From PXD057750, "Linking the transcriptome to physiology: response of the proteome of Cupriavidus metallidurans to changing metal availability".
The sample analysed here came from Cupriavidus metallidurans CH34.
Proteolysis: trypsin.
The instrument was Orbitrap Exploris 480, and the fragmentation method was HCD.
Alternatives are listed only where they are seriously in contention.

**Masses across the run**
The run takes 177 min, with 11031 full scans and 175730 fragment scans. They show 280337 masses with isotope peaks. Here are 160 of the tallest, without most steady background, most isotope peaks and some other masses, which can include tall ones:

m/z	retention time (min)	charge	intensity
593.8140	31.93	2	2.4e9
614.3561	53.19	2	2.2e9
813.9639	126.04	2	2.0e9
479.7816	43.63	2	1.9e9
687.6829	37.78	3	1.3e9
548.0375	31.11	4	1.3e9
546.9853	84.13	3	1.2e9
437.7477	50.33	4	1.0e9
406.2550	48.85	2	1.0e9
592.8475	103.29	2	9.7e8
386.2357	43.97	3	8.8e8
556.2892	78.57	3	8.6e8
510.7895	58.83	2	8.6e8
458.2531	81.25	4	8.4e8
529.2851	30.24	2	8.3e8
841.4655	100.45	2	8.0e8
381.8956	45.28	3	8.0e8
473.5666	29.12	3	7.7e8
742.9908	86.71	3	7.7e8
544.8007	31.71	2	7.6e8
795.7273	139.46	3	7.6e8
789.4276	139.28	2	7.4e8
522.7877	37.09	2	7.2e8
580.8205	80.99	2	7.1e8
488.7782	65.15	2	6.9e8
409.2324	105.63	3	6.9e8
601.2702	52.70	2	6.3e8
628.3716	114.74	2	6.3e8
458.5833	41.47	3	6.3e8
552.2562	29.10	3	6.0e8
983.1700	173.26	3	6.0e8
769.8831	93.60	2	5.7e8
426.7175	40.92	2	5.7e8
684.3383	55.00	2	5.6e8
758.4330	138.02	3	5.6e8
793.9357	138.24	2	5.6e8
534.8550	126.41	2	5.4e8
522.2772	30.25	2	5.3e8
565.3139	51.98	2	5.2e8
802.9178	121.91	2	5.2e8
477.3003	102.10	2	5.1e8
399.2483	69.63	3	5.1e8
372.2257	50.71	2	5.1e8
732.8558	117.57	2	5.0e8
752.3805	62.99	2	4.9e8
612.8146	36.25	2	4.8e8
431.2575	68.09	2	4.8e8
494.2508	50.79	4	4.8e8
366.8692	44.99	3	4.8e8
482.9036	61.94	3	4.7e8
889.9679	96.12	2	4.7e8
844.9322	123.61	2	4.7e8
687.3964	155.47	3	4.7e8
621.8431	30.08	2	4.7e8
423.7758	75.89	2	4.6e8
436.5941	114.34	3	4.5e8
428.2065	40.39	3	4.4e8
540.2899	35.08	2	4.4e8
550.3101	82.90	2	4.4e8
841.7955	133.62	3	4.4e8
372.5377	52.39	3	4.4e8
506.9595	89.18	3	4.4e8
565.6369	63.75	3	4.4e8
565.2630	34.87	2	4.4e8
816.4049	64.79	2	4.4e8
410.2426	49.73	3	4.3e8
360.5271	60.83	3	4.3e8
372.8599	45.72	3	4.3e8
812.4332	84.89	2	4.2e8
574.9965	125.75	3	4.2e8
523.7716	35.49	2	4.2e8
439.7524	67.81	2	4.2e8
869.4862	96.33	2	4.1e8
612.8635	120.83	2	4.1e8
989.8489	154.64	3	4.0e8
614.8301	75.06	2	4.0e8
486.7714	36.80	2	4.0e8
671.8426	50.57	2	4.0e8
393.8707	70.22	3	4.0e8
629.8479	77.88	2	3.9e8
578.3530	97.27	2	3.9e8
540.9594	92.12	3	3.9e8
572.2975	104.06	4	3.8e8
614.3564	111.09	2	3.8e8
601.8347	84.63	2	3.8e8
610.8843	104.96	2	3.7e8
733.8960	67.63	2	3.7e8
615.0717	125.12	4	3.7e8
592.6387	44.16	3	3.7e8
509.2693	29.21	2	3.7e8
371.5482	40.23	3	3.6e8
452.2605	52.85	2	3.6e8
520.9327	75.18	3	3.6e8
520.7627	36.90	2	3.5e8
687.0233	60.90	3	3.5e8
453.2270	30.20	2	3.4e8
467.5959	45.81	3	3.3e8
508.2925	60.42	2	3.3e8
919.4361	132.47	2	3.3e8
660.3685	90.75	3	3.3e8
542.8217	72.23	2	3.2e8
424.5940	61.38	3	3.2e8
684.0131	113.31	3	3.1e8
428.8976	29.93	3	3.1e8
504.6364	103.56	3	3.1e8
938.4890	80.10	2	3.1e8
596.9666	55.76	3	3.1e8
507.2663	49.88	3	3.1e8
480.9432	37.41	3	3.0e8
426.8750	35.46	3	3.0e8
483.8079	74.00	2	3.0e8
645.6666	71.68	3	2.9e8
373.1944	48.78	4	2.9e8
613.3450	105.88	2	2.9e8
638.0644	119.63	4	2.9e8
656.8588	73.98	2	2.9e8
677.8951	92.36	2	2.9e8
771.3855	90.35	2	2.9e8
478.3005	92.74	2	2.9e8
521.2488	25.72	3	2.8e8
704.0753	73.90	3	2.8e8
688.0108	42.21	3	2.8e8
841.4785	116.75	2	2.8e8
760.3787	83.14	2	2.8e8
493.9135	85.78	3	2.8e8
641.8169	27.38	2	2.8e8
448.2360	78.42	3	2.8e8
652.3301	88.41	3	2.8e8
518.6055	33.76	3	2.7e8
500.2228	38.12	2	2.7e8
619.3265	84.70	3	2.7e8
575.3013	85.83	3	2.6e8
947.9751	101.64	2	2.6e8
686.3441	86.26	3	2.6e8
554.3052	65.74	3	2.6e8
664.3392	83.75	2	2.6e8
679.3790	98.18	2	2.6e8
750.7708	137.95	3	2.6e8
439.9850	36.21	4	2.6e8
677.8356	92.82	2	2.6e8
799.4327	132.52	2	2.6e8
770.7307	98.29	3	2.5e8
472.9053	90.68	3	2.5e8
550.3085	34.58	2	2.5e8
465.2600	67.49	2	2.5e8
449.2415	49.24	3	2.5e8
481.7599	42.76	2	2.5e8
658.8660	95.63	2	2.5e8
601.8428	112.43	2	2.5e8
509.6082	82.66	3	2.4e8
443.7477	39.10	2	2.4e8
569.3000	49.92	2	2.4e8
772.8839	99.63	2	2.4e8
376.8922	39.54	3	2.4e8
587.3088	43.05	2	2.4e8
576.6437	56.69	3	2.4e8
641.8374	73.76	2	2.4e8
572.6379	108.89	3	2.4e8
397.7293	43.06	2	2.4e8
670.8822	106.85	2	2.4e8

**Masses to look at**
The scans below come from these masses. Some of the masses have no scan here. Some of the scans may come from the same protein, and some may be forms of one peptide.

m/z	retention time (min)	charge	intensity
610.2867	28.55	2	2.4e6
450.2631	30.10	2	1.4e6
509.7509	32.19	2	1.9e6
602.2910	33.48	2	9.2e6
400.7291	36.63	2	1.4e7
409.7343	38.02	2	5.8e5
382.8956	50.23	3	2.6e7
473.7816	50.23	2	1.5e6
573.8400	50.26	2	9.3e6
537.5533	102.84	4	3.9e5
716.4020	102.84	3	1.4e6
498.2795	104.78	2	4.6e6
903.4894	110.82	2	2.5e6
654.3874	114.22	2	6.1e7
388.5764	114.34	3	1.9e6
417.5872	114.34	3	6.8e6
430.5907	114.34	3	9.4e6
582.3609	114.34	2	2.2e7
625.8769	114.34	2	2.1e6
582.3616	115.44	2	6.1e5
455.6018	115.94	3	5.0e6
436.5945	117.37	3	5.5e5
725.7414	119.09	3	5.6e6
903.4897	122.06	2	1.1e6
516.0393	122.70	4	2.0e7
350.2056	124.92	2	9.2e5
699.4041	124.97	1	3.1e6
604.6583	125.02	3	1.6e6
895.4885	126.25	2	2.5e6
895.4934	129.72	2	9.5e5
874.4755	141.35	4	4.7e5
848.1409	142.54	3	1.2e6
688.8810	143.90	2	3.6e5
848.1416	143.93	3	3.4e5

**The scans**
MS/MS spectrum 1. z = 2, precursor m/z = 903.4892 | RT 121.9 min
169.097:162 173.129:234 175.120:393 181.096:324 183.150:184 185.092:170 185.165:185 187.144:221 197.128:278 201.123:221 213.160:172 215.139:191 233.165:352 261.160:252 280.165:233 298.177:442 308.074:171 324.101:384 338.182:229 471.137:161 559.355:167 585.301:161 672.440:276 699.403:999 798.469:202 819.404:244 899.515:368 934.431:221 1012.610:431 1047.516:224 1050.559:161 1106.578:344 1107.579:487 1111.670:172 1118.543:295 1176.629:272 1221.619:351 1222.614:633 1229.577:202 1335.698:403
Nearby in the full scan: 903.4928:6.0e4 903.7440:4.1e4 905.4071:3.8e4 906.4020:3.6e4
Shortlist:
1) LFADTM[Oxidation]VLTVPASSPIK - 0.90
Fragment annotation: 699.403 = y7 | 798.469 = y8 | 899.515 = y9 | 1012.610 = y10 | 1111.670 = y11 | 261.160 = b2 | 1107.579 = b10 | 233.165 = a2 | 280.165 = int. TVP-H2O | 298.177 = int. TVP

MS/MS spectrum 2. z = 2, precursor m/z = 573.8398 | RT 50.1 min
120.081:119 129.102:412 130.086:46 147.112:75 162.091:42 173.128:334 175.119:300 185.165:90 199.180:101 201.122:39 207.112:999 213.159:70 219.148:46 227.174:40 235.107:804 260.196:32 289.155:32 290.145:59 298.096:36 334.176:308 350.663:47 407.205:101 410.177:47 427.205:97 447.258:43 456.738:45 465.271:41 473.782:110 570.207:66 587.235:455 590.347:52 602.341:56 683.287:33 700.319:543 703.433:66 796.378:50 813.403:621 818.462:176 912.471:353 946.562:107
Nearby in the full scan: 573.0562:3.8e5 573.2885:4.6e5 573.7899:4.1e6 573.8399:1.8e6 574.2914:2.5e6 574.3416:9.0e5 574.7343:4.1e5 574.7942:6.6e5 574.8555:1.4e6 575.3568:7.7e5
Shortlist:
1) SIKDLTTQLK - 0.99
Fragment annotation: 147.112 = y1 | 260.196 = y2 | 590.347 = y5 | 703.433 = y6 | 818.462 = y7 | 946.562 = y8 | 473.782 = y8²⁺ | 201.122 = b2 | 129.102 = y1-H2O | 130.086 = y1-NH3 | 465.271 = y8-NH3²⁺ | 173.128 = a2

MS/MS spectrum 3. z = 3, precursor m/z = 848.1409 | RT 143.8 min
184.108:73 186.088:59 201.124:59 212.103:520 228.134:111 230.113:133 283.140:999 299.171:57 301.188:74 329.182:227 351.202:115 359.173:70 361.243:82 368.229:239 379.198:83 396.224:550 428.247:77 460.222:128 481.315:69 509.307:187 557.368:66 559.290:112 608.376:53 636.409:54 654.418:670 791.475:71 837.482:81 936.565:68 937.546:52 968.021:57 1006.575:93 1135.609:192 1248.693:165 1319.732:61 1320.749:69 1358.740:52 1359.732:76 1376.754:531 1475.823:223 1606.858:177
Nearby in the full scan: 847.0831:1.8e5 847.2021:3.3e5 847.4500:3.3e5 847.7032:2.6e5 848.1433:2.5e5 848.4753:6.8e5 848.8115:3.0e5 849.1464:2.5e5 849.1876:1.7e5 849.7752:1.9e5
Shortlist:
1) PNALIVTGAVMVGAIETNHPPVTLK - 0.99
Fragment annotation: 361.243 = y3 | 557.368 = y5 | 654.418 = y6 | 791.475 = y7 | 1006.575 = y9 | 1135.609 = y10 | 1248.693 = y11 | 1319.732 = y12 | 1376.754 = y13 | 1475.823 = y14 | 1606.858 = y15 | 968.021 = y19²⁺ | 212.103 = b2 | 283.140 = b3 | 396.224 = b4 | 509.307 = b5 | 608.376 = b6 | 837.482 = b9 | 636.409 = y6-H2O | 1358.740 = y13-H2O | 1359.732 = y13-NH3 | 379.198 = b4-NH3 | 184.108 = a2 | 368.229 = a4 | 481.315 = a5 | 186.088 = int. NA | 201.124 = int. VT | 228.134 = int. GAV | 230.113 = int. TGA | 299.171 = int. NAL | 329.182 = int. VTGA | 359.173 = int. GAVM

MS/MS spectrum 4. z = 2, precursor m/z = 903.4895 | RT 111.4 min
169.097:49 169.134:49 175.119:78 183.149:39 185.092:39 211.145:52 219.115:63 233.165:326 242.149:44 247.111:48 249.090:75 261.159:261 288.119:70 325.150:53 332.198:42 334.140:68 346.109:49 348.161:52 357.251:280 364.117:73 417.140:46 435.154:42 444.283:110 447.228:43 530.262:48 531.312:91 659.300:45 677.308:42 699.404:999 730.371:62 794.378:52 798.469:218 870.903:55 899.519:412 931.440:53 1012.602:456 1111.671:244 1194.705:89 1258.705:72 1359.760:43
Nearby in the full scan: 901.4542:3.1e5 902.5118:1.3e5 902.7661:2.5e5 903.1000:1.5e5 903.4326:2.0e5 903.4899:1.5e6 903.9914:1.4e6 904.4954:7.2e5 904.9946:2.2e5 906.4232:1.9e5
The same precursor as scan 1, but 10 min earlier. The peaks in common include scan 1's b2, y7, y8, y9, y10 and y11.
Shortlist:
1) LFADTM[Oxidation]VLTVPASSPIK - 0.99
Fragment annotation: 357.251 = y3 | 444.283 = y4 | 531.312 = y5 | 699.404 = y7 | 798.469 = y8 | 899.519 = y9 | 1012.602 = y10 | 1111.671 = y11 | 1258.705 = y12 | 1359.760 = y13 | 261.159 = b2 | 332.198 = b3 | 447.228 = b4 | 794.378 = b7 | 1194.705 = y12-CH4SO | 530.262 = b5-H2O | 677.308 = b6-H2O | 233.165 = a2 | 169.097 = int. PA | 183.149 = int. PI-CO | 185.092 = int. SP | 211.145 = int. PI | 219.115 = int. FA | 247.111 = int. M[Oxidation]V | 249.090 = int. TM[Oxidation] | 288.119 = int. ADT | 334.140 = int. FAD | 346.109 = int. DTM[Oxidation]-H2O | 348.161 = int. TM[Oxidation]V | 364.117 = int. DTM[Oxidation] | 435.154 = int. ADTM[Oxidation]

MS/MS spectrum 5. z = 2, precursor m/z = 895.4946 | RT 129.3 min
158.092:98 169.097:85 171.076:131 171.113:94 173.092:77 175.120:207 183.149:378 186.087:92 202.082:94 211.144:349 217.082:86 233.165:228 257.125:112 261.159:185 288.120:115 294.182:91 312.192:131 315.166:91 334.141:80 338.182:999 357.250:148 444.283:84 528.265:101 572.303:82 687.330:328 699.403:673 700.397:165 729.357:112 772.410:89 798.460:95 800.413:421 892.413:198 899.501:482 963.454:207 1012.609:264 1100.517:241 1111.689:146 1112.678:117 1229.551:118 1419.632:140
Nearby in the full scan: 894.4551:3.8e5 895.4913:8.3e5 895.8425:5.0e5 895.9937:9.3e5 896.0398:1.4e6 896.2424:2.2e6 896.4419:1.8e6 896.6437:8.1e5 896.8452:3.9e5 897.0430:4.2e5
Compared with scan 1, this peptide measures about 15.99 Da lighter. The peaks in common include that scan's b2, y7, y8, y10 and y11.
Shortlist:
1) LFADTMVLTVPASSPIK - 0.90
Fragment annotation: 357.250 = y3 | 444.283 = y4 | 699.403 = y7 | 798.460 = y8 | 1012.609 = y10 | 1111.689 = y11 | 261.159 = b2 | 233.165 = a2 | 288.120 = int. ADT | 334.141 = int. FAD

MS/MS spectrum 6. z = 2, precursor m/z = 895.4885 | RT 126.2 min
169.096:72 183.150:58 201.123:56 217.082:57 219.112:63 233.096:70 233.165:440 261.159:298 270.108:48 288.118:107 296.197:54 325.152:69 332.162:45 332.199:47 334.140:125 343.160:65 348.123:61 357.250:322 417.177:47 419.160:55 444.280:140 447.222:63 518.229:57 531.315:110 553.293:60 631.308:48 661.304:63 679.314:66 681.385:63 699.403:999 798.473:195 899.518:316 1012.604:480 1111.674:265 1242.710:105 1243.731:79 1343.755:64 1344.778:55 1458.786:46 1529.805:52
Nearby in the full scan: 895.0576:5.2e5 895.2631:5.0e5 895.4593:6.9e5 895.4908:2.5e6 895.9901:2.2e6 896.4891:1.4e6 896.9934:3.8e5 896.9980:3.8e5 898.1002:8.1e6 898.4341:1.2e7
Same precursor as scan 5, but 3 min earlier. Recurring here: scan 5's b2, y3, y4, y7, y8, y10 and y11.
Shortlist:
1) LFADTMVLTVPASSPIK - 0.99
Fragment annotation: 357.250 = y3 | 444.280 = y4 | 531.315 = y5 | 699.403 = y7 | 798.473 = y8 | 899.518 = y9 | 1012.604 = y10 | 1111.674 = y11 | 1242.710 = y12 | 1343.755 = y13 | 1458.786 = y14 | 1529.805 = y15 | 261.159 = b2 | 332.199 = b3 | 447.222 = b4 | 679.314 = b6 | 681.385 = y7-H2O | 661.304 = b6-H2O | 233.165 = a2 | 169.096 = int. PA | 201.123 = int. TV | 217.082 = int. DT | 219.112 = int. FA | 233.096 = int. TM | 270.108 = int. ADT-H2O | 288.118 = int. ADT | 332.162 = int. TMV | 334.140 = int. FAD | 343.160 = int. PASS | 348.123 = int. DTM | 419.160 = int. ADTM

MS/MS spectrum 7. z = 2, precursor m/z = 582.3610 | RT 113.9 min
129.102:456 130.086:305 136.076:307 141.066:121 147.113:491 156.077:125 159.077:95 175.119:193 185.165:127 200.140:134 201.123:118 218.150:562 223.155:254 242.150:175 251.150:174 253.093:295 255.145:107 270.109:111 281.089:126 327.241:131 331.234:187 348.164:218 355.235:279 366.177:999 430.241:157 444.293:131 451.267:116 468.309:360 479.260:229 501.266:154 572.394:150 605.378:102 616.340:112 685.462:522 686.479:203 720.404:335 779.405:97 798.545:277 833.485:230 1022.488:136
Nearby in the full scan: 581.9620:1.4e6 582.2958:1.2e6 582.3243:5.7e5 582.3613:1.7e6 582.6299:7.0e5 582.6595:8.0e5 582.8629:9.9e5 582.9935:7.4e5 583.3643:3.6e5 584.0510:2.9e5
Shortlist:
1) IDHILAGLIAK - 0.99
Fragment annotation: 147.113 = y1 | 218.150 = y2 | 331.234 = y3 | 685.462 = y7 | 798.545 = y8 | 468.309 = y9²⁺ | 366.177 = b3 | 479.260 = b4 | 720.404 = b7 | 833.485 = b8 | 129.102 = y1-H2O | 130.086 = y1-NH3 | 200.140 = y2-H2O | 348.164 = b3-H2O | 201.123 = a2 | 451.267 = a4 | 223.155 = int. HI-CO | 242.150 = int. LAG | 251.150 = int. HI | 253.093 = int. DH | 355.235 = int. ILAG

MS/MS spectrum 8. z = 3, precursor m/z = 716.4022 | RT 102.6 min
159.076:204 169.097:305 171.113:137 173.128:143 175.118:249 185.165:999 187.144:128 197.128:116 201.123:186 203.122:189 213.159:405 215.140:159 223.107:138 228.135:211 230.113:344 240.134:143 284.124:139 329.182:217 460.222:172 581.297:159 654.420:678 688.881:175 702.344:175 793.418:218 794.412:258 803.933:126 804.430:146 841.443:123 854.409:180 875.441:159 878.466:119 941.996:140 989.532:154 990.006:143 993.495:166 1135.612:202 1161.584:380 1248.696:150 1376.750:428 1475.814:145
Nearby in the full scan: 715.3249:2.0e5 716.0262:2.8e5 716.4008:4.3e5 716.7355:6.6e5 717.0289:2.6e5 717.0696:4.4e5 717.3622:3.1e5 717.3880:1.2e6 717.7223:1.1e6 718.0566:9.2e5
Against scan 3, this peptide measures about 395.22 Da lighter. The peaks in common include scan 3's y6, y10, y11, y13 and y14. Moved by the same mass: scan 3's b6 to 213.159 (b2 here).
Shortlist:
1) IVTGAVMVGAIETNHPPVTLK - 0.90
Fragment annotation: 654.420 = y6 | 1135.612 = y10 | 1248.696 = y11 | 1376.750 = y13 | 688.881 = y13²⁺ | 1475.814 = y14 | 803.933 = y15²⁺ | 213.159 = b2 | 989.532 = y9-NH3 | 185.165 = a2 | 228.135 = int. GAV | 230.113 = int. TGA | 329.182 = int. VTGA | 804.430 = y15²⁺ M+1

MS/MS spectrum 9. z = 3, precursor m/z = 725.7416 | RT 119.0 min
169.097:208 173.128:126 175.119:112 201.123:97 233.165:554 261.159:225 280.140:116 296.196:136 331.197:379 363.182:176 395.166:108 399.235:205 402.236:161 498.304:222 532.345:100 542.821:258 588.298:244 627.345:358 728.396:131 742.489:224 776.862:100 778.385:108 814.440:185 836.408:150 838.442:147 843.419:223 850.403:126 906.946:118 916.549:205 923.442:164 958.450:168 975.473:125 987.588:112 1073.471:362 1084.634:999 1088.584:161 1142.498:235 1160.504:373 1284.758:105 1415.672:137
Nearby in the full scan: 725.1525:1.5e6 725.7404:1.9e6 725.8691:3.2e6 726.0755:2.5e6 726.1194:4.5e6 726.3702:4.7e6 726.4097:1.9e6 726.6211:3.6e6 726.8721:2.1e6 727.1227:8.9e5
Shortlist:
1) LFADTMVLTVPASSPIK[Carbamidomethyl]SIK - 0.35
Fragment annotation: 532.345 = y4 | 742.489 = y6 | 916.549 = y8 | 987.588 = y9 | 1084.634 = y10 | 542.821 = y10²⁺ | 1284.758 = y12 | 261.159 = b2 | 778.385 = b7 | 233.165 = a2

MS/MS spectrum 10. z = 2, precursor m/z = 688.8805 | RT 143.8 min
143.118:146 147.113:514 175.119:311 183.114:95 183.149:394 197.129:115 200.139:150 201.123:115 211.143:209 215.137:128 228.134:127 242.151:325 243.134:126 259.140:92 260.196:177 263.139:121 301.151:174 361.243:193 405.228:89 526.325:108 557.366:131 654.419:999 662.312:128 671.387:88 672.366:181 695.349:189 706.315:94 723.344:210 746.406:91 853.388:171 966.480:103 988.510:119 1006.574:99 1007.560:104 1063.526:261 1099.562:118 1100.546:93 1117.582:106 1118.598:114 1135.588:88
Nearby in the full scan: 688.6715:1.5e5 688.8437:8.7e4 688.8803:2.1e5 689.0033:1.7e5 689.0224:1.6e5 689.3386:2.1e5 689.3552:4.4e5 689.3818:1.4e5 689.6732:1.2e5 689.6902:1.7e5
Relative to scan 3, this peptide measures about 1165.65 Da lighter. Recurring here: scan 3's y3, y5, y6 and y9.
Shortlist:
1) GAIETNHPPVTLK - 0.99
Fragment annotation: 147.113 = y1 | 260.196 = y2 | 361.243 = y3 | 557.366 = y5 | 654.419 = y6 | 1006.574 = y9 | 242.151 = b3 | 723.344 = b7 | 706.315 = b7-NH3 | 1099.562 = b11-H2O | 1100.546 = b11-NH3 | 695.349 = a7 | 183.114 = int. VT-H2O | 197.129 = int. PV | 201.123 = int. VT | 215.137 = int. TL | 243.134 = int. IE

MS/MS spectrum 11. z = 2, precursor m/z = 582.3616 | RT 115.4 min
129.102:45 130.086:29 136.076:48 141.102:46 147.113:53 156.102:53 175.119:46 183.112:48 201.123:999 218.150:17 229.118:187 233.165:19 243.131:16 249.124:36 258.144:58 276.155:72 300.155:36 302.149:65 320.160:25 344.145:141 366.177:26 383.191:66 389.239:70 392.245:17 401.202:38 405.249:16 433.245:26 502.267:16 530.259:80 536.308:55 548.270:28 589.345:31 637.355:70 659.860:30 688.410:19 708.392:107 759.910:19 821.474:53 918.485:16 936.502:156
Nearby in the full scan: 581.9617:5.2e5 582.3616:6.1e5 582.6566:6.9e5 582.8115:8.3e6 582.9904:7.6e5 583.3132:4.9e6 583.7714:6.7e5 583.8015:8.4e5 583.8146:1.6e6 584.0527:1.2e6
Shortlist:
1) IDHILAGLIAK - 0.30
Fragment annotation: 147.113 = y1 | 218.150 = y2 | 229.118 = b2 | 366.177 = b3 | 129.102 = y1-H2O | 130.086 = y1-NH3 | 201.123 = a2

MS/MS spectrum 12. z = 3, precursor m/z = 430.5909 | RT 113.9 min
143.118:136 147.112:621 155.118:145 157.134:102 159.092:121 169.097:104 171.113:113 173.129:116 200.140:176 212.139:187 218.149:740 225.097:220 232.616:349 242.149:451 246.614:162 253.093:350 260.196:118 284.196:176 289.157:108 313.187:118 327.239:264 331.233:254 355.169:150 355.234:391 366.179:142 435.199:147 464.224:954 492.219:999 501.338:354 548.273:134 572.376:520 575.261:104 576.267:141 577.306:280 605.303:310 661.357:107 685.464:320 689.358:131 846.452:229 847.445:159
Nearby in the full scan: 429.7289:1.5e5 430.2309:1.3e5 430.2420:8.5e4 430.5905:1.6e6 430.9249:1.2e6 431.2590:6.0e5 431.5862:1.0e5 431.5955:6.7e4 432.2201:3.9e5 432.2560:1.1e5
Shortlist:
1) GSID[Dehydrated]HILAGLIAK - 0.45
2) GS[Dehydrated]IDHILAGLIAK - 0.40
The peaks do not settle the modification site.
Fragment annotation (first sequence): 147.112 = y1 | 218.149 = y2 | 331.233 = y3 | 501.338 = y5 | 572.376 = y6 | 685.464 = y7 | 492.219 = b5 | 246.614 = b5²⁺ | 605.303 = b6 | 846.452 = b9 | 200.140 = y2-H2O | 464.224 = a5 | 577.306 = a6 | 143.118 = int. GL-CO | 171.113 = int. GL | 242.149 = int. LAG | 284.196 = int. GLI | 355.234 = int. ILAG | 435.199 = int. SID[Dehydrated]H

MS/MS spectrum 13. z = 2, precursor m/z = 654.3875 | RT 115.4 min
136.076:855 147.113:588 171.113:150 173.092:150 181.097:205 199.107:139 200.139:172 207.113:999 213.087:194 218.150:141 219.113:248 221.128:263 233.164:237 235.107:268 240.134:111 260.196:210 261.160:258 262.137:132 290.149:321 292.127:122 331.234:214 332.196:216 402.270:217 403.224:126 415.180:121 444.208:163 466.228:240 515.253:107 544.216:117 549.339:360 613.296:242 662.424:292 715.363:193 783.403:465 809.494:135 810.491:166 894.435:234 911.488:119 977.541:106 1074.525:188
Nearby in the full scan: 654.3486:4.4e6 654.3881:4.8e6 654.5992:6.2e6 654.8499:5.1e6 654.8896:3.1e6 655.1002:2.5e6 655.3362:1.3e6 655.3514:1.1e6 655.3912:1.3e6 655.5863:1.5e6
Compared with scan 7, this peptide measures about 144.05 Da heavier. The peaks in common include that scan's y1, y2 and y3. Shifted by that mass: that scan's b8 to 977.541 (b10 here).
Shortlist:
1) GSIDHILAGLIAK - 0.90
Fragment annotation: 147.113 = y1 | 218.150 = y2 | 331.234 = y3 | 977.541 = b10 | 200.139 = y2-H2O | 240.134 = b3-H2O
Another precursor seems to contribute: SFYQGLFGFDK (2+), giving 235.107 = b2 | 466.228 = y4 | 613.296 = y5 | 783.403 = y7 | 1074.525 = y9

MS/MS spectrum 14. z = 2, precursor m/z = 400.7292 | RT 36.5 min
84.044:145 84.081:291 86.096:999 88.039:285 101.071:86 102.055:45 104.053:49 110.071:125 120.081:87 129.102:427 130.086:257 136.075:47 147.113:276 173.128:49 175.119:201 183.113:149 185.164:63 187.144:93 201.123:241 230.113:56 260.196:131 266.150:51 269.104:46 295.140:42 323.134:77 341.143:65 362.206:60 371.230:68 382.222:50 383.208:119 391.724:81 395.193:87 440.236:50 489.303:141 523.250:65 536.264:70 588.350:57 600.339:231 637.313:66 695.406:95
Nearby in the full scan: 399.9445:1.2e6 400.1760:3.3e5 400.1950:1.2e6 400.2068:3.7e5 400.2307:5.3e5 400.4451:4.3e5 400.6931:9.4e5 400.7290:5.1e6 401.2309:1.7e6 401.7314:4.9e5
Shortlist:
1) DLT[Dehydrated]TQLK - 0.55
2) D[Dehydrated]LTTQLK - 0.35
The peaks do not settle the modification site.
Fragment annotation (first sequence): 147.113 = y1 | 260.196 = y2 | 489.303 = y4 | 129.102 = y1-H2O | 130.086 = y1-NH3 | 371.230 = y3-NH3 | 395.193 = b4-H2O | 523.250 = b5-H2O | 637.313 = b6-NH3 | 88.039 = a1 | 201.123 = a2 | 391.724 = precursor-H2O²⁺ | 230.113 = int. TQ | 84.044 = imm Q-NH3 | 84.081 = imm K-NH3 | 86.096 = imm L/I | 101.071 = imm Q

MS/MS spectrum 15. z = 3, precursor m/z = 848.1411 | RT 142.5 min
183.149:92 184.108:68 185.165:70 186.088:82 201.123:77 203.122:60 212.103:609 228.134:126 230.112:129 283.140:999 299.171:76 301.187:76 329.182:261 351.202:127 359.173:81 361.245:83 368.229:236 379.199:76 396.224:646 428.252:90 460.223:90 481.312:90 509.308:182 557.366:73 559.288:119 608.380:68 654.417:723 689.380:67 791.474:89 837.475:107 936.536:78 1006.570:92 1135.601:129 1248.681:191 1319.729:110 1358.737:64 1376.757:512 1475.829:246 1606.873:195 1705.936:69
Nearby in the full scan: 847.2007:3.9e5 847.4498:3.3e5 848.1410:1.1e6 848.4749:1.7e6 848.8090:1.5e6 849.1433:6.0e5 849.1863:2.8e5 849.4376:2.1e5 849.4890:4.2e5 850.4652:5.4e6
Same precursor as scan 3. Recurring here: scan 3's y7, y9, y10, y11, y12, y13, y14 and y15.
Shortlist:
1) PNALIVTGAVMVGAIETNHPPVTLK - 0.99
Fragment annotation: 361.245 = y3 | 557.366 = y5 | 654.417 = y6 | 791.474 = y7 | 1006.570 = y9 | 1135.601 = y10 | 1248.681 = y11 | 1319.729 = y12 | 1376.757 = y13 | 1475.829 = y14 | 1606.873 = y15 | 1705.936 = y16 | 212.103 = b2 | 283.140 = b3 | 396.224 = b4 | 509.308 = b5 | 608.380 = b6 | 837.475 = b9 | 936.536 = b10 | 1358.737 = y13-H2O | 379.199 = b4-NH3 | 184.108 = a2 | 368.229 = a4 | 481.312 = a5 | 186.088 = int. NA | 201.123 = int. VT | 228.134 = int. GAV | 230.112 = int. TGA | 299.171 = int. NAL | 329.182 = int. VTGA | 359.173 = int. GAVM

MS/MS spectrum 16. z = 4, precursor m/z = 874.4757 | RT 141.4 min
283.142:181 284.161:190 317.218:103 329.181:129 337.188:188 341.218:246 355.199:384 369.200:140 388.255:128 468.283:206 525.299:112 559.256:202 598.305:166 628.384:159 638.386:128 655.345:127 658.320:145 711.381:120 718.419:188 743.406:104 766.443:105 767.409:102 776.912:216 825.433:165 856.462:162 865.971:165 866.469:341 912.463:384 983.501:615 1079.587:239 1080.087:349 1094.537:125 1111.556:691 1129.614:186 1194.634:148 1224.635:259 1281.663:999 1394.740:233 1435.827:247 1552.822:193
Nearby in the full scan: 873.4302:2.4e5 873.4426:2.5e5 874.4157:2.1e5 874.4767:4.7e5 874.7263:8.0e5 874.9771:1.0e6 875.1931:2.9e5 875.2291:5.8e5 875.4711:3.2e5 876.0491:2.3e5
Shortlist: no reliable match

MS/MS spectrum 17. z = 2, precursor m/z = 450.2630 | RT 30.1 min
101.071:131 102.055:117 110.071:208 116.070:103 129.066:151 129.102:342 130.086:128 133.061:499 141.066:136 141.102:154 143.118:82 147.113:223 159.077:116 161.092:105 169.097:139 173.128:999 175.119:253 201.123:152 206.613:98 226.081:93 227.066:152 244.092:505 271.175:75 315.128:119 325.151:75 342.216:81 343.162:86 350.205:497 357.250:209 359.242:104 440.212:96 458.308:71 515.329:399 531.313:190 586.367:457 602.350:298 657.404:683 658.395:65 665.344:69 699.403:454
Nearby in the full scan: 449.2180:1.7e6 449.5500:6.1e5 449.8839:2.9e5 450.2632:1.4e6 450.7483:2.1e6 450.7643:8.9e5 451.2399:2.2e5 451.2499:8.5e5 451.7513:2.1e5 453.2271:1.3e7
Compared with scan 6, this peptide measures about 890.45 Da lighter. Shared peaks include scan 6's y3, y5 and y7.
Shortlist:
1) TVPASSPIK - 0.99
Fragment annotation: 147.113 = y1 | 357.250 = y3 | 531.313 = y5 | 602.350 = y6 | 699.403 = y7 | 350.205 = y7²⁺ | 201.123 = b2 | 129.102 = y1-H2O | 130.086 = y1-NH3 | 173.128 = a2 | 343.162 = int. PASS | 440.212 = int. PASSP

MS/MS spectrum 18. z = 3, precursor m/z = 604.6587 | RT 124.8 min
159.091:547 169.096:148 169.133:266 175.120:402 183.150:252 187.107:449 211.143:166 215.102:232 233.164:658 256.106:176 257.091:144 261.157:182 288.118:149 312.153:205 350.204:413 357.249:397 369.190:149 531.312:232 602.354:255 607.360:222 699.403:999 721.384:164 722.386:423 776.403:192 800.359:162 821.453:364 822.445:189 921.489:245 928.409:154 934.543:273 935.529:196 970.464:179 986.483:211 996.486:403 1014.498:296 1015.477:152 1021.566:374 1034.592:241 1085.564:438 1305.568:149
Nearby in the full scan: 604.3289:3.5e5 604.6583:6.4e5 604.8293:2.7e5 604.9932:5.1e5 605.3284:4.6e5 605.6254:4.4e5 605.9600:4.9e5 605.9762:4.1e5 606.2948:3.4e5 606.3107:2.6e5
Shortlist:
1) LFADTMVLTVPASSPIK + a sodium ion in place of a proton (+21.982 Da) (site open) - 0.40
Fragment annotation: 357.249 = y3 | 531.312 = y5 | 602.354 = y6 | 699.403 = y7 | 350.204 = y7²⁺ | 776.403 = y15²⁺ | 261.157 = b2 | 800.359 = b7 | 1014.498 = b9 | 996.486 = b9-H2O | 233.164 = a2

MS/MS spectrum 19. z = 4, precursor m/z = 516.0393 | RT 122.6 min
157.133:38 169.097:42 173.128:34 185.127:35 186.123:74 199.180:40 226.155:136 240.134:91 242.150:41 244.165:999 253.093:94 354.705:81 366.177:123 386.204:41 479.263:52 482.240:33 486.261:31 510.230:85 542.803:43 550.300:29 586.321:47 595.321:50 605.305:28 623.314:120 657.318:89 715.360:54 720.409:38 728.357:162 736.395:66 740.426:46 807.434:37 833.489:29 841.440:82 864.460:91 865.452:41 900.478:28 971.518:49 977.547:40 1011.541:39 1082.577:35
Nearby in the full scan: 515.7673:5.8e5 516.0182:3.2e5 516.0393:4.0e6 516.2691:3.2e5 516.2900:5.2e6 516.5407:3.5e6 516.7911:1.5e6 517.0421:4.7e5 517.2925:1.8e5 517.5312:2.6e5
Compared with scan 13, this peptide measures about 753.37 Da heavier. Shared peaks include that scan's b10. Shifted by that mass: scan 13's y1 to 900.478 (y8 here), y2 to 971.518 (y9 here).
Shortlist:
1) GSIDHILAGLIAK[Carbamidomethyl]EAGVDPK - 0.75
Fragment annotation: 244.165 = y2 | 586.321 = y6 | 715.360 = y7 | 900.478 = y8 | 971.518 = y9 | 486.261 = y9²⁺ | 542.803 = y10²⁺ | 510.230 = b5 | 623.314 = b6 | 736.395 = b7 | 807.434 = b8 | 864.460 = b9 | 977.547 = b10 | 226.155 = y2-H2O | 240.134 = b3-H2O | 605.305 = b6-H2O | 595.321 = a6 | 157.133 = int. LA-CO | 185.127 = int. LA | 242.150 = int. LAG | 253.093 = int. DH | 366.177 = int. IDH | 386.204 = int. AK[Carbamidomethyl]E | 479.263 = int. IDHI

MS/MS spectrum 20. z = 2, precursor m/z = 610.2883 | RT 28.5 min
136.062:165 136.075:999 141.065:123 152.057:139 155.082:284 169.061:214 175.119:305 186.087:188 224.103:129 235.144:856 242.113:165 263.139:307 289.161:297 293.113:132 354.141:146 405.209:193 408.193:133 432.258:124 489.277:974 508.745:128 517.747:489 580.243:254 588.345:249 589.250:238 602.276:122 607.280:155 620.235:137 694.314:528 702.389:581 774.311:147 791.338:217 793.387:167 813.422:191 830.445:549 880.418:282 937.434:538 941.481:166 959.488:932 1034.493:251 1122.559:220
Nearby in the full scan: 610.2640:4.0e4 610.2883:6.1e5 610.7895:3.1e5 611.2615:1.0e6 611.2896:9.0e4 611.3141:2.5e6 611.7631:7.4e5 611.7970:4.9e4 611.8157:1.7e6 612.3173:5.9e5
Shortlist:
1) ANPGSVSW[Oxidation]GGGSK - 0.90
Fragment annotation: 405.209 = y5 | 607.280 = y6 | 694.314 = y7 | 793.387 = y8 | 880.418 = y9 | 937.434 = y10 | 1034.493 = y11 | 517.747 = y11²⁺ | 186.087 = b2 | 508.745 = y11-H2O²⁺ | 169.061 = b2-NH3 | 224.103 = int. PGS-H2O | 242.113 = int. PGS

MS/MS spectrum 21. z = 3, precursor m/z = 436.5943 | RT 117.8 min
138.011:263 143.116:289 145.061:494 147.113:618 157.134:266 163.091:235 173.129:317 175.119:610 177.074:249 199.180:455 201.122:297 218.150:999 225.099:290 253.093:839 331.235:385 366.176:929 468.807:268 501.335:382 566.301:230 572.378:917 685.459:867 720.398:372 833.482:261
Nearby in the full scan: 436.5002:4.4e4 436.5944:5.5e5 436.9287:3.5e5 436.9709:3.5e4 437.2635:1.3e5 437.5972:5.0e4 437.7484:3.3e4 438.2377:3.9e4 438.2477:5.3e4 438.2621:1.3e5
The same neutral mass as scan 13, at another charge, but 2 min later. The peaks in common include scan 13's y1, y2 and y3.
Shortlist:
1) GSIDHILAGLIAK - 0.99
Fragment annotation: 147.113 = y1 | 218.150 = y2 | 331.235 = y3 | 501.335 = y5 | 572.378 = y6 | 685.459 = y7 | 145.061 = b2 | 201.122 = y2-NH3 | 225.099 = int. DH-CO | 253.093 = int. DH | 366.176 = int. IDH

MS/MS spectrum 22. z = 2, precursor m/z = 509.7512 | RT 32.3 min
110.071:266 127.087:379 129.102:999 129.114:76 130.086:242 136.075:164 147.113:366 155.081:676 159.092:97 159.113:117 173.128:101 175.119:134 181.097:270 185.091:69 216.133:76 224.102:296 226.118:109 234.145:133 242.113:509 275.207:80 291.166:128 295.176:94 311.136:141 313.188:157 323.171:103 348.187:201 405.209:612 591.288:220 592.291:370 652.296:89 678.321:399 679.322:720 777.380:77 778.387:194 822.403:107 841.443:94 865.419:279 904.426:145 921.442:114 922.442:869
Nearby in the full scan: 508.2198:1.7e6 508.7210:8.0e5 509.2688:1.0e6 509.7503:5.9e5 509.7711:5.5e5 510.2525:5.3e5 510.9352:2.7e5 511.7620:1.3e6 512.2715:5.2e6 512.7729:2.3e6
Shortlist:
1) PGSVSWGGGSK - 0.99
Fragment annotation: 147.113 = y1 | 234.145 = y2 | 291.166 = y3 | 348.187 = y4 | 405.209 = y5 | 591.288 = y6 | 678.321 = y7 | 921.442 = y10 | 155.081 = b2 | 242.113 = b3 | 129.102 = y1-H2O | 130.086 = y1-NH3 | 216.133 = y2-H2O | 224.102 = b3-H2O | 323.171 = b4-H2O | 127.087 = a2 | 159.092 = imm W

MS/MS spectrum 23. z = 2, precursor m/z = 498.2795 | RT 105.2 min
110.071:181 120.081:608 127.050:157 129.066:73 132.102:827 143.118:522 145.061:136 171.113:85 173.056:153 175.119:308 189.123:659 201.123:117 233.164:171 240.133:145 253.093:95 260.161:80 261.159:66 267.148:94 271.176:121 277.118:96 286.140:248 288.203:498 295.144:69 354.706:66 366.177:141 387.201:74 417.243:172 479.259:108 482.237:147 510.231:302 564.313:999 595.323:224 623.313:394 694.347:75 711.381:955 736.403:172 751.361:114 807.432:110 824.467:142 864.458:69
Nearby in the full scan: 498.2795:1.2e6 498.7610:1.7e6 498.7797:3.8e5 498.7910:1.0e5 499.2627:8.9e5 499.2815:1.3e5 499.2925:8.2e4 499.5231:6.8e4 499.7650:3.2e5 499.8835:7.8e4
Relative to scan 21, the neutral mass is about 312.22 Da lighter. Shared peaks include that scan's b2. Moved by the same mass: that scan's y5 to 189.123 (y2 here), y6 to 260.161 (y3 here).
Shortlist:
1) GSIDHILAGL - 0.99
Fragment annotation: 132.102 = y1 | 189.123 = y2 | 260.161 = y3 | 145.061 = b2 | 510.231 = b5 | 623.313 = b6 | 736.403 = b7 | 807.432 = b8 | 864.458 = b9 | 171.113 = y2-H2O | 417.243 = y8-H2O²⁺ | 127.050 = b2-H2O | 240.133 = b3-H2O | 482.237 = a5 | 595.323 = a6 | 366.177 = int. IDH | 479.259 = int. IDHI | 110.071 = imm H

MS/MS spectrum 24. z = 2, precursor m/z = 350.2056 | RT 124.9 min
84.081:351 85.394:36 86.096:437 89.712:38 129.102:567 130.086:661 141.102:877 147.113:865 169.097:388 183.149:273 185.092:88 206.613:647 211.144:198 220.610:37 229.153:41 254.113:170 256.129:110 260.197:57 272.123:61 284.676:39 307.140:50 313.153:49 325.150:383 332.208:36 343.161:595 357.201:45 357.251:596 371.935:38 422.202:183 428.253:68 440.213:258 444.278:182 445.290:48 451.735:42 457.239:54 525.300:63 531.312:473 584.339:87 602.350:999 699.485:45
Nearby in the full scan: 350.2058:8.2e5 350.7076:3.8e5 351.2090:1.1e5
Against scan 17, the neutral mass is about 200.11 Da lighter. Recurring here: that scan's y1, y3, y5 and y6.
Shortlist:
1) PASSPIK - 0.99
Fragment annotation: 147.113 = y1 | 260.197 = y2 | 357.251 = y3 | 444.278 = y4 | 531.312 = y5 | 602.350 = y6 | 169.097 = b2 | 256.129 = b3 | 343.161 = b4 | 440.213 = b5 | 129.102 = y1-H2O | 130.086 = y1-NH3 | 584.339 = y6-H2O | 325.150 = b4-H2O | 422.202 = b5-H2O | 141.102 = a2 | 183.149 = int. PI-CO | 185.092 = int. SP | 211.144 = int. PI | 254.113 = int. SSP-H2O | 272.123 = int. SSP | 84.081 = imm K-NH3 | 86.096 = imm L/I

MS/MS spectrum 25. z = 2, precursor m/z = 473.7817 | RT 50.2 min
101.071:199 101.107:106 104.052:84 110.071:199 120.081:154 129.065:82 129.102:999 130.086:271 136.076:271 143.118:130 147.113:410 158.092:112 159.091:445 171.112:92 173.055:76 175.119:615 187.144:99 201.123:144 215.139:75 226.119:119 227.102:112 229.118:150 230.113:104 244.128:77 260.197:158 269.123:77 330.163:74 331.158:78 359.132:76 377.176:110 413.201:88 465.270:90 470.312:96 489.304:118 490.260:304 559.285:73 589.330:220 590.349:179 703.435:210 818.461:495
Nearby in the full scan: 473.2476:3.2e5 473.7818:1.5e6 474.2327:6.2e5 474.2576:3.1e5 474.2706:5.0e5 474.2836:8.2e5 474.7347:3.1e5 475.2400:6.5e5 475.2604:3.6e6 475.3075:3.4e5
Relative to scan 2, this peptide measures about 200.12 Da lighter. Shared peaks include that scan's y1, y2, y5, y6 and y7.
Shortlist:
1) KDLTTQLK - 0.99
Fragment annotation: 147.113 = y1 | 260.197 = y2 | 489.304 = y4 | 590.349 = y5 | 703.435 = y6 | 818.461 = y7 | 244.128 = b2 | 129.102 = y1-H2O | 130.086 = y1-NH3 | 226.119 = b2-H2O | 227.102 = b2-NH3 | 101.107 = a1 | 465.270 = precursor-NH3²⁺ | 330.163 = int. DLT | 331.158 = int. TTQ | 101.071 = imm Q

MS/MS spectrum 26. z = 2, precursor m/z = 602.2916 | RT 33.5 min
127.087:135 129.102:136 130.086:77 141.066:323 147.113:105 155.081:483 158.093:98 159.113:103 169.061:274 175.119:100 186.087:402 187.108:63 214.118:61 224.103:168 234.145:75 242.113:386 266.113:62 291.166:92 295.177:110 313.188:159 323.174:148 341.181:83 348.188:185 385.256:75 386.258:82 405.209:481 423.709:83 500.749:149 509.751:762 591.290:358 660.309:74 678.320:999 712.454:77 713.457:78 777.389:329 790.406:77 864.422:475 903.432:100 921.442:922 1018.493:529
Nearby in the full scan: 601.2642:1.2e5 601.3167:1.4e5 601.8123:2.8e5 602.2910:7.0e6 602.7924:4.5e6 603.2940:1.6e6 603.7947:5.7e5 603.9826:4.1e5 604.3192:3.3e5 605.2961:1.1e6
Relative to scan 20, this peptide measures about 15.99 Da lighter. The peaks in common include that scan's b2 and y5. Shifted by that mass: that scan's y6 to 591.290, y7 to 678.320, y8 to 777.389, y9 to 864.422, y10 to 921.442.
Shortlist:
1) ANPGSVSWGGGSK - 0.99
Fragment annotation: 147.113 = y1 | 234.145 = y2 | 291.166 = y3 | 348.188 = y4 | 405.209 = y5 | 591.290 = y6 | 678.320 = y7 | 777.389 = y8 | 864.422 = y9 | 921.442 = y10 | 1018.493 = y11 | 509.751 = y11²⁺ | 186.087 = b2 | 129.102 = y1-H2O | 130.086 = y1-NH3 | 660.309 = y7-H2O | 423.709 = y9-H2O²⁺ | 903.432 = y10-H2O | 500.749 = y11-H2O²⁺ | 169.061 = b2-NH3 | 266.113 = b3-NH3 | 158.093 = a2 | 127.087 = int. PG-CO | 155.081 = int. PG | 159.113 = int. SV-CO | 187.108 = int. SV | 224.103 = int. PGS-H2O | 242.113 = int. PGS | 341.181 = int. PGSV

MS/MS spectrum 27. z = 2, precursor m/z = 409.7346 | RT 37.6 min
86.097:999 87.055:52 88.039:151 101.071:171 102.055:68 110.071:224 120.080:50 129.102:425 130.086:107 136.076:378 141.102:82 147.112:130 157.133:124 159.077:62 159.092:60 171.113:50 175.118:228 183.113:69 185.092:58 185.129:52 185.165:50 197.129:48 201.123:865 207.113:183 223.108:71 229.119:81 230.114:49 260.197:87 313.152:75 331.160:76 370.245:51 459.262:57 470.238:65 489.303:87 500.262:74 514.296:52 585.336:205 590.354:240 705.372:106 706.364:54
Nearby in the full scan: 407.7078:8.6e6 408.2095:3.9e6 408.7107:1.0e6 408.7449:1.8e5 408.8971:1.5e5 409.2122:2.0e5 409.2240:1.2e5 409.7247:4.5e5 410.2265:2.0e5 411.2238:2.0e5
Compared with scan 25, the neutral mass is about 128.09 Da lighter. The peaks in common include scan 25's y1, y2, y4 and y5.
Shortlist:
1) DLTTQLK - 0.90
Fragment annotation: 147.112 = y1 | 260.197 = y2 | 489.303 = y4 | 590.354 = y5 | 229.119 = b2 | 129.102 = y1-H2O | 130.086 = y1-NH3 | 370.245 = y3-H2O | 88.039 = a1 | 201.123 = a2 | 230.114 = int. TQ | 313.152 = int. TTQ-H2O | 331.160 = int. TTQ | 86.097 = imm L/I | 101.071 = imm Q

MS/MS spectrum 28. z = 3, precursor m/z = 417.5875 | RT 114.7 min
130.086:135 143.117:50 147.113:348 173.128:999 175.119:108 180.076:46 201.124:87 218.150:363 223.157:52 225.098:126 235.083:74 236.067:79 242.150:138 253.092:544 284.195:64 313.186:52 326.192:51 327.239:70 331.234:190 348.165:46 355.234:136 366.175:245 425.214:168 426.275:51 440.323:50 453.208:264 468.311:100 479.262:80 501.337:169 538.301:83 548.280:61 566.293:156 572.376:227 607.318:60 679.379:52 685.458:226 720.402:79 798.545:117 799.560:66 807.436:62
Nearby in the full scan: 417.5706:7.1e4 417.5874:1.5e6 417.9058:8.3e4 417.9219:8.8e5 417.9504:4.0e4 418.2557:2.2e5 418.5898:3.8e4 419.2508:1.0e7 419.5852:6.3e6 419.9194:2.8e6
Against scan 13, this peptide measures about 57.02 Da lighter. Shared peaks include that scan's y1, y2 and y3.
Shortlist:
1) SIDHILAGLIAK - 0.99
Fragment annotation: 147.113 = y1 | 218.150 = y2 | 331.234 = y3 | 501.337 = y5 | 572.376 = y6 | 685.458 = y7 | 798.545 = y8 | 201.124 = b2 | 453.208 = b4 | 566.293 = b5 | 679.379 = b6 | 807.436 = b8 | 130.086 = y1-NH3 | 548.280 = b5-H2O | 173.128 = a2 | 425.214 = a4 | 538.301 = a5 | 225.098 = int. DH-CO | 242.150 = int. LAG | 253.092 = int. DH | 284.195 = int. GLI | 355.234 = int. ILAG | 366.175 = int. IDH | 479.262 = int. IDHI

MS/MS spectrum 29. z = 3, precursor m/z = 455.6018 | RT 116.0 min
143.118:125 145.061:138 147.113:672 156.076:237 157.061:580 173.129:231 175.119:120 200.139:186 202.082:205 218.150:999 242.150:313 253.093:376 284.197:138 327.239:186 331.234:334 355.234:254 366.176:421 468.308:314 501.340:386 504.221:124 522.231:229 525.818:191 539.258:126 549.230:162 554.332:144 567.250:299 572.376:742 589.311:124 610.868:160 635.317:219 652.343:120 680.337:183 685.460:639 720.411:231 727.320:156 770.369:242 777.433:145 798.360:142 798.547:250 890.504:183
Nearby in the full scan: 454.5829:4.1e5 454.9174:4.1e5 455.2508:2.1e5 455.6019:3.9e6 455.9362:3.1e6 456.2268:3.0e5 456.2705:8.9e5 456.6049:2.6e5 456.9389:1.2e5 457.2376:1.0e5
Shortlist:
1) [Carbamidomethyl]-GSIDHILAGLIAK - 0.40
2) GSID[Carbamidomethyl]HILAGLIAK - 0.15
3) GSIDH[Carbamidomethyl]ILAGLIAK - 0.10
The peaks do not settle the modification site.
Fragment annotation (first sequence): 147.113 = y1 | 218.150 = y2 | 331.234 = y3 | 501.340 = y5 | 572.376 = y6 | 685.460 = y7 | 798.547 = y8 | 468.308 = y9²⁺ | 525.818 = y10²⁺ | 202.082 = b2 | 567.250 = b5 | 680.337 = b6 | 200.139 = y2-H2O | 539.258 = a5 | 652.343 = a6 | 242.150 = int. LAG | 253.093 = int. DH | 284.197 = int. GLI | 355.234 = int. ILAG | 366.176 = int. IDH

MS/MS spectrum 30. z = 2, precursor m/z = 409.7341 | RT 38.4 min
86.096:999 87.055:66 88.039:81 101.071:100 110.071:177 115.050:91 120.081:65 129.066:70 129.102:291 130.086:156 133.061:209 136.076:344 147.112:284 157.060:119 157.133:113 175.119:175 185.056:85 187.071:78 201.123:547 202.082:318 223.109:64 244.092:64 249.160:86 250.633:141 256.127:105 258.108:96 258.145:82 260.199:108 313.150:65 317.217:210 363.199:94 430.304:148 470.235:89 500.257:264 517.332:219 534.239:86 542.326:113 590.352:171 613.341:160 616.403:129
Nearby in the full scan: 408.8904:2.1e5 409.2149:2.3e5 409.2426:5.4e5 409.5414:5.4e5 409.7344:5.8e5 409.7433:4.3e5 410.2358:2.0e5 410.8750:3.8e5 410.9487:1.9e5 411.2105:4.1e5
The same precursor as scan 27. Recurring here: that scan's y1, y2 and y5.
Shortlist:
1) DLTTQLK - 0.90
Fragment annotation: 147.112 = y1 | 260.199 = y2 | 590.352 = y5 | 129.102 = y1-H2O | 130.086 = y1-NH3 | 88.039 = a1 | 201.123 = a2 | 86.096 = imm L/I | 101.071 = imm Q

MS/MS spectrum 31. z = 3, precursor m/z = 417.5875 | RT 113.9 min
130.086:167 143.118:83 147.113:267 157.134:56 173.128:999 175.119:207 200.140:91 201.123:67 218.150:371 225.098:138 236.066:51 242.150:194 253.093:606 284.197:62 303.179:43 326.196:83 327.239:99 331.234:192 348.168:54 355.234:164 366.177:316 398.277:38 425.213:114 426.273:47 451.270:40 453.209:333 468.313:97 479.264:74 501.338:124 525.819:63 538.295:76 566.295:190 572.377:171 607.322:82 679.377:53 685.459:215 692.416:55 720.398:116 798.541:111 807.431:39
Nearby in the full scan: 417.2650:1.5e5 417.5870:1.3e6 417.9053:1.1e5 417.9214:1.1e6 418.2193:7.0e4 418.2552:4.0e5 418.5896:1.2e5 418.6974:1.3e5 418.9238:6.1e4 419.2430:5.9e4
The same precursor as scan 28. Recurring here: that scan's b8, y1, y2, y3, y5, y6, y7 and y8.
Shortlist:
1) SIDHILAGLIAK - 0.99
Fragment annotation: 147.113 = y1 | 218.150 = y2 | 331.234 = y3 | 501.338 = y5 | 572.377 = y6 | 685.459 = y7 | 798.541 = y8 | 525.819 = y10²⁺ | 201.123 = b2 | 453.209 = b4 | 566.295 = b5 | 679.377 = b6 | 807.431 = b8 | 130.086 = y1-NH3 | 200.140 = y2-H2O | 173.128 = a2 | 425.213 = a4 | 538.295 = a5 | 225.098 = int. DH-CO | 242.150 = int. LAG | 253.093 = int. DH | 284.197 = int. GLI | 355.234 = int. ILAG | 366.177 = int. IDH | 479.264 = int. IDHI

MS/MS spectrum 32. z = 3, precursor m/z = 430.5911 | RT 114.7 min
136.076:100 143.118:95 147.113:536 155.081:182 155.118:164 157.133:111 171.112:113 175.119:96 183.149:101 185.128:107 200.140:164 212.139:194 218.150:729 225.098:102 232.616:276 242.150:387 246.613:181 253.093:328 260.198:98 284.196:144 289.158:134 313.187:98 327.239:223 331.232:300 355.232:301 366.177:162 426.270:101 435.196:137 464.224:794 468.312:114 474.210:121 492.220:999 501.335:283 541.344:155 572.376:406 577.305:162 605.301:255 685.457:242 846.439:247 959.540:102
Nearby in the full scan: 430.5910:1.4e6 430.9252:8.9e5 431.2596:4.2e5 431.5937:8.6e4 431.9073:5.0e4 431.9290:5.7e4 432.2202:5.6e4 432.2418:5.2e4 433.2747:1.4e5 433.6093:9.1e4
Shortlist:
1) GSID[Dehydrated]HILAGLIAK - 0.45
2) GS[Dehydrated]IDHILAGLIAK - 0.40
The peaks do not settle the modification site.
Fragment annotation (first sequence): 147.113 = y1 | 218.150 = y2 | 331.232 = y3 | 501.335 = y5 | 572.376 = y6 | 685.457 = y7 | 492.220 = b5 | 246.613 = b5²⁺ | 605.301 = b6 | 846.439 = b9 | 959.540 = b10 | 200.140 = y2-H2O | 474.210 = b5-H2O | 464.224 = a5 | 577.305 = a6 | 143.118 = int. GL-CO | 157.133 = int. LA-CO | 171.112 = int. GL | 185.128 = int. LA | 242.150 = int. LAG | 284.196 = int. GLI | 355.232 = int. ILAG | 435.196 = int. SID[Dehydrated]H

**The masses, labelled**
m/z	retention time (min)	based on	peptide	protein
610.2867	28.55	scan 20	ANPGSVSW[Oxidation]GGGSK	tctC
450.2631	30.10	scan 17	TVPASSPIK	tctC
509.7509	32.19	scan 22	PGSVSWGGGSK	tctC
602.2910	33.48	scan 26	ANPGSVSWGGGSK	tctC
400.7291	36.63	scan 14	DLT[Dehydrated]TQLK (site uncertain)	tctC
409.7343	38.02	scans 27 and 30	DLTTQLK	tctC
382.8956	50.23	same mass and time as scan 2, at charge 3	SIKDLTTQLK	tctC
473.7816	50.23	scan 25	KDLTTQLK	tctC
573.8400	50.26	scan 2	SIKDLTTQLK	tctC
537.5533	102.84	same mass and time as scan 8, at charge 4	IVTGAVMVGAIETNHPPVTLK	tctC
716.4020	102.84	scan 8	IVTGAVMVGAIETNHPPVTLK	tctC
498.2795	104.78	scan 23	GSIDHILAGL	tctC
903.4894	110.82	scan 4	LFADTM[Oxidation]VLTVPASSPIK	tctC
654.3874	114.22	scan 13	GSIDHILAGLIAK	tctC
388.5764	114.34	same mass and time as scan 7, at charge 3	IDHILAGLIAK	tctC
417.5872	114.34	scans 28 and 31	SIDHILAGLIAK	tctC
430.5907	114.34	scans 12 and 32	GSID[Dehydrated]HILAGLIAK (site uncertain)	tctC
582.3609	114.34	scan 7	IDHILAGLIAK	tctC
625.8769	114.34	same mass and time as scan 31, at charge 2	SIDHILAGLIAK	tctC
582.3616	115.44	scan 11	IDHILAGLIAK (only a guess)	tctC, if the peptide is right
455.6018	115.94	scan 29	[Carbamidomethyl]-GSIDHILAGLIAK (only a guess)	tctC, if the peptide is right
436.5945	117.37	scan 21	GSIDHILAGLIAK	tctC
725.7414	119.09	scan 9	LFADTMVLTVPASSPIK[Carbamidomethyl]SIK (only a guess)	tctC, if the peptide is right
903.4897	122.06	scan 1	LFADTM[Oxidation]VLTVPASSPIK	tctC
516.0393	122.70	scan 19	GSIDHILAGLIAK[Carbamidomethyl]EAGVDPK (uncertain)	tctC, if the peptide is right
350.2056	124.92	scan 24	PASSPIK	tctC
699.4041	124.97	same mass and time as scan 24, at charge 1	PASSPIK	tctC
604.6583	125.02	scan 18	LFADTMVLTVPASSPIK plus a sodium ion in place of a proton (+21.982 Da), site not determined (only a guess)	tctC, if the peptide is right
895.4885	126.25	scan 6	LFADTMVLTVPASSPIK	tctC
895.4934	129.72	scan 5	LFADTMVLTVPASSPIK	tctC
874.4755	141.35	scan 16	unlabelled	-
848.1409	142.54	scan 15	PNALIVTGAVMVGAIETNHPPVTLK	tctC
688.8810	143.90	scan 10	GAIETNHPPVTLK	tctC
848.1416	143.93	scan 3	PNALIVTGAVMVGAIETNHPPVTLK	tctC

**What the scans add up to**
- Scans 1, 2, 3, 4, 5, 6, 7, 8, 10, 12, 13, 14, 15, 17, 20, 21, 22, 23, 24, 25, 26, 27, 28, 30, 31 and 32: 15 peptides of Periplasmic tricarboxylate binding receptor (TctC) (tctC, Q1LHF5). These scans cover residues 90-114 and 122-174 of its 322 residues. Scans 9, 11, 18, 19 and 29 may belong here too.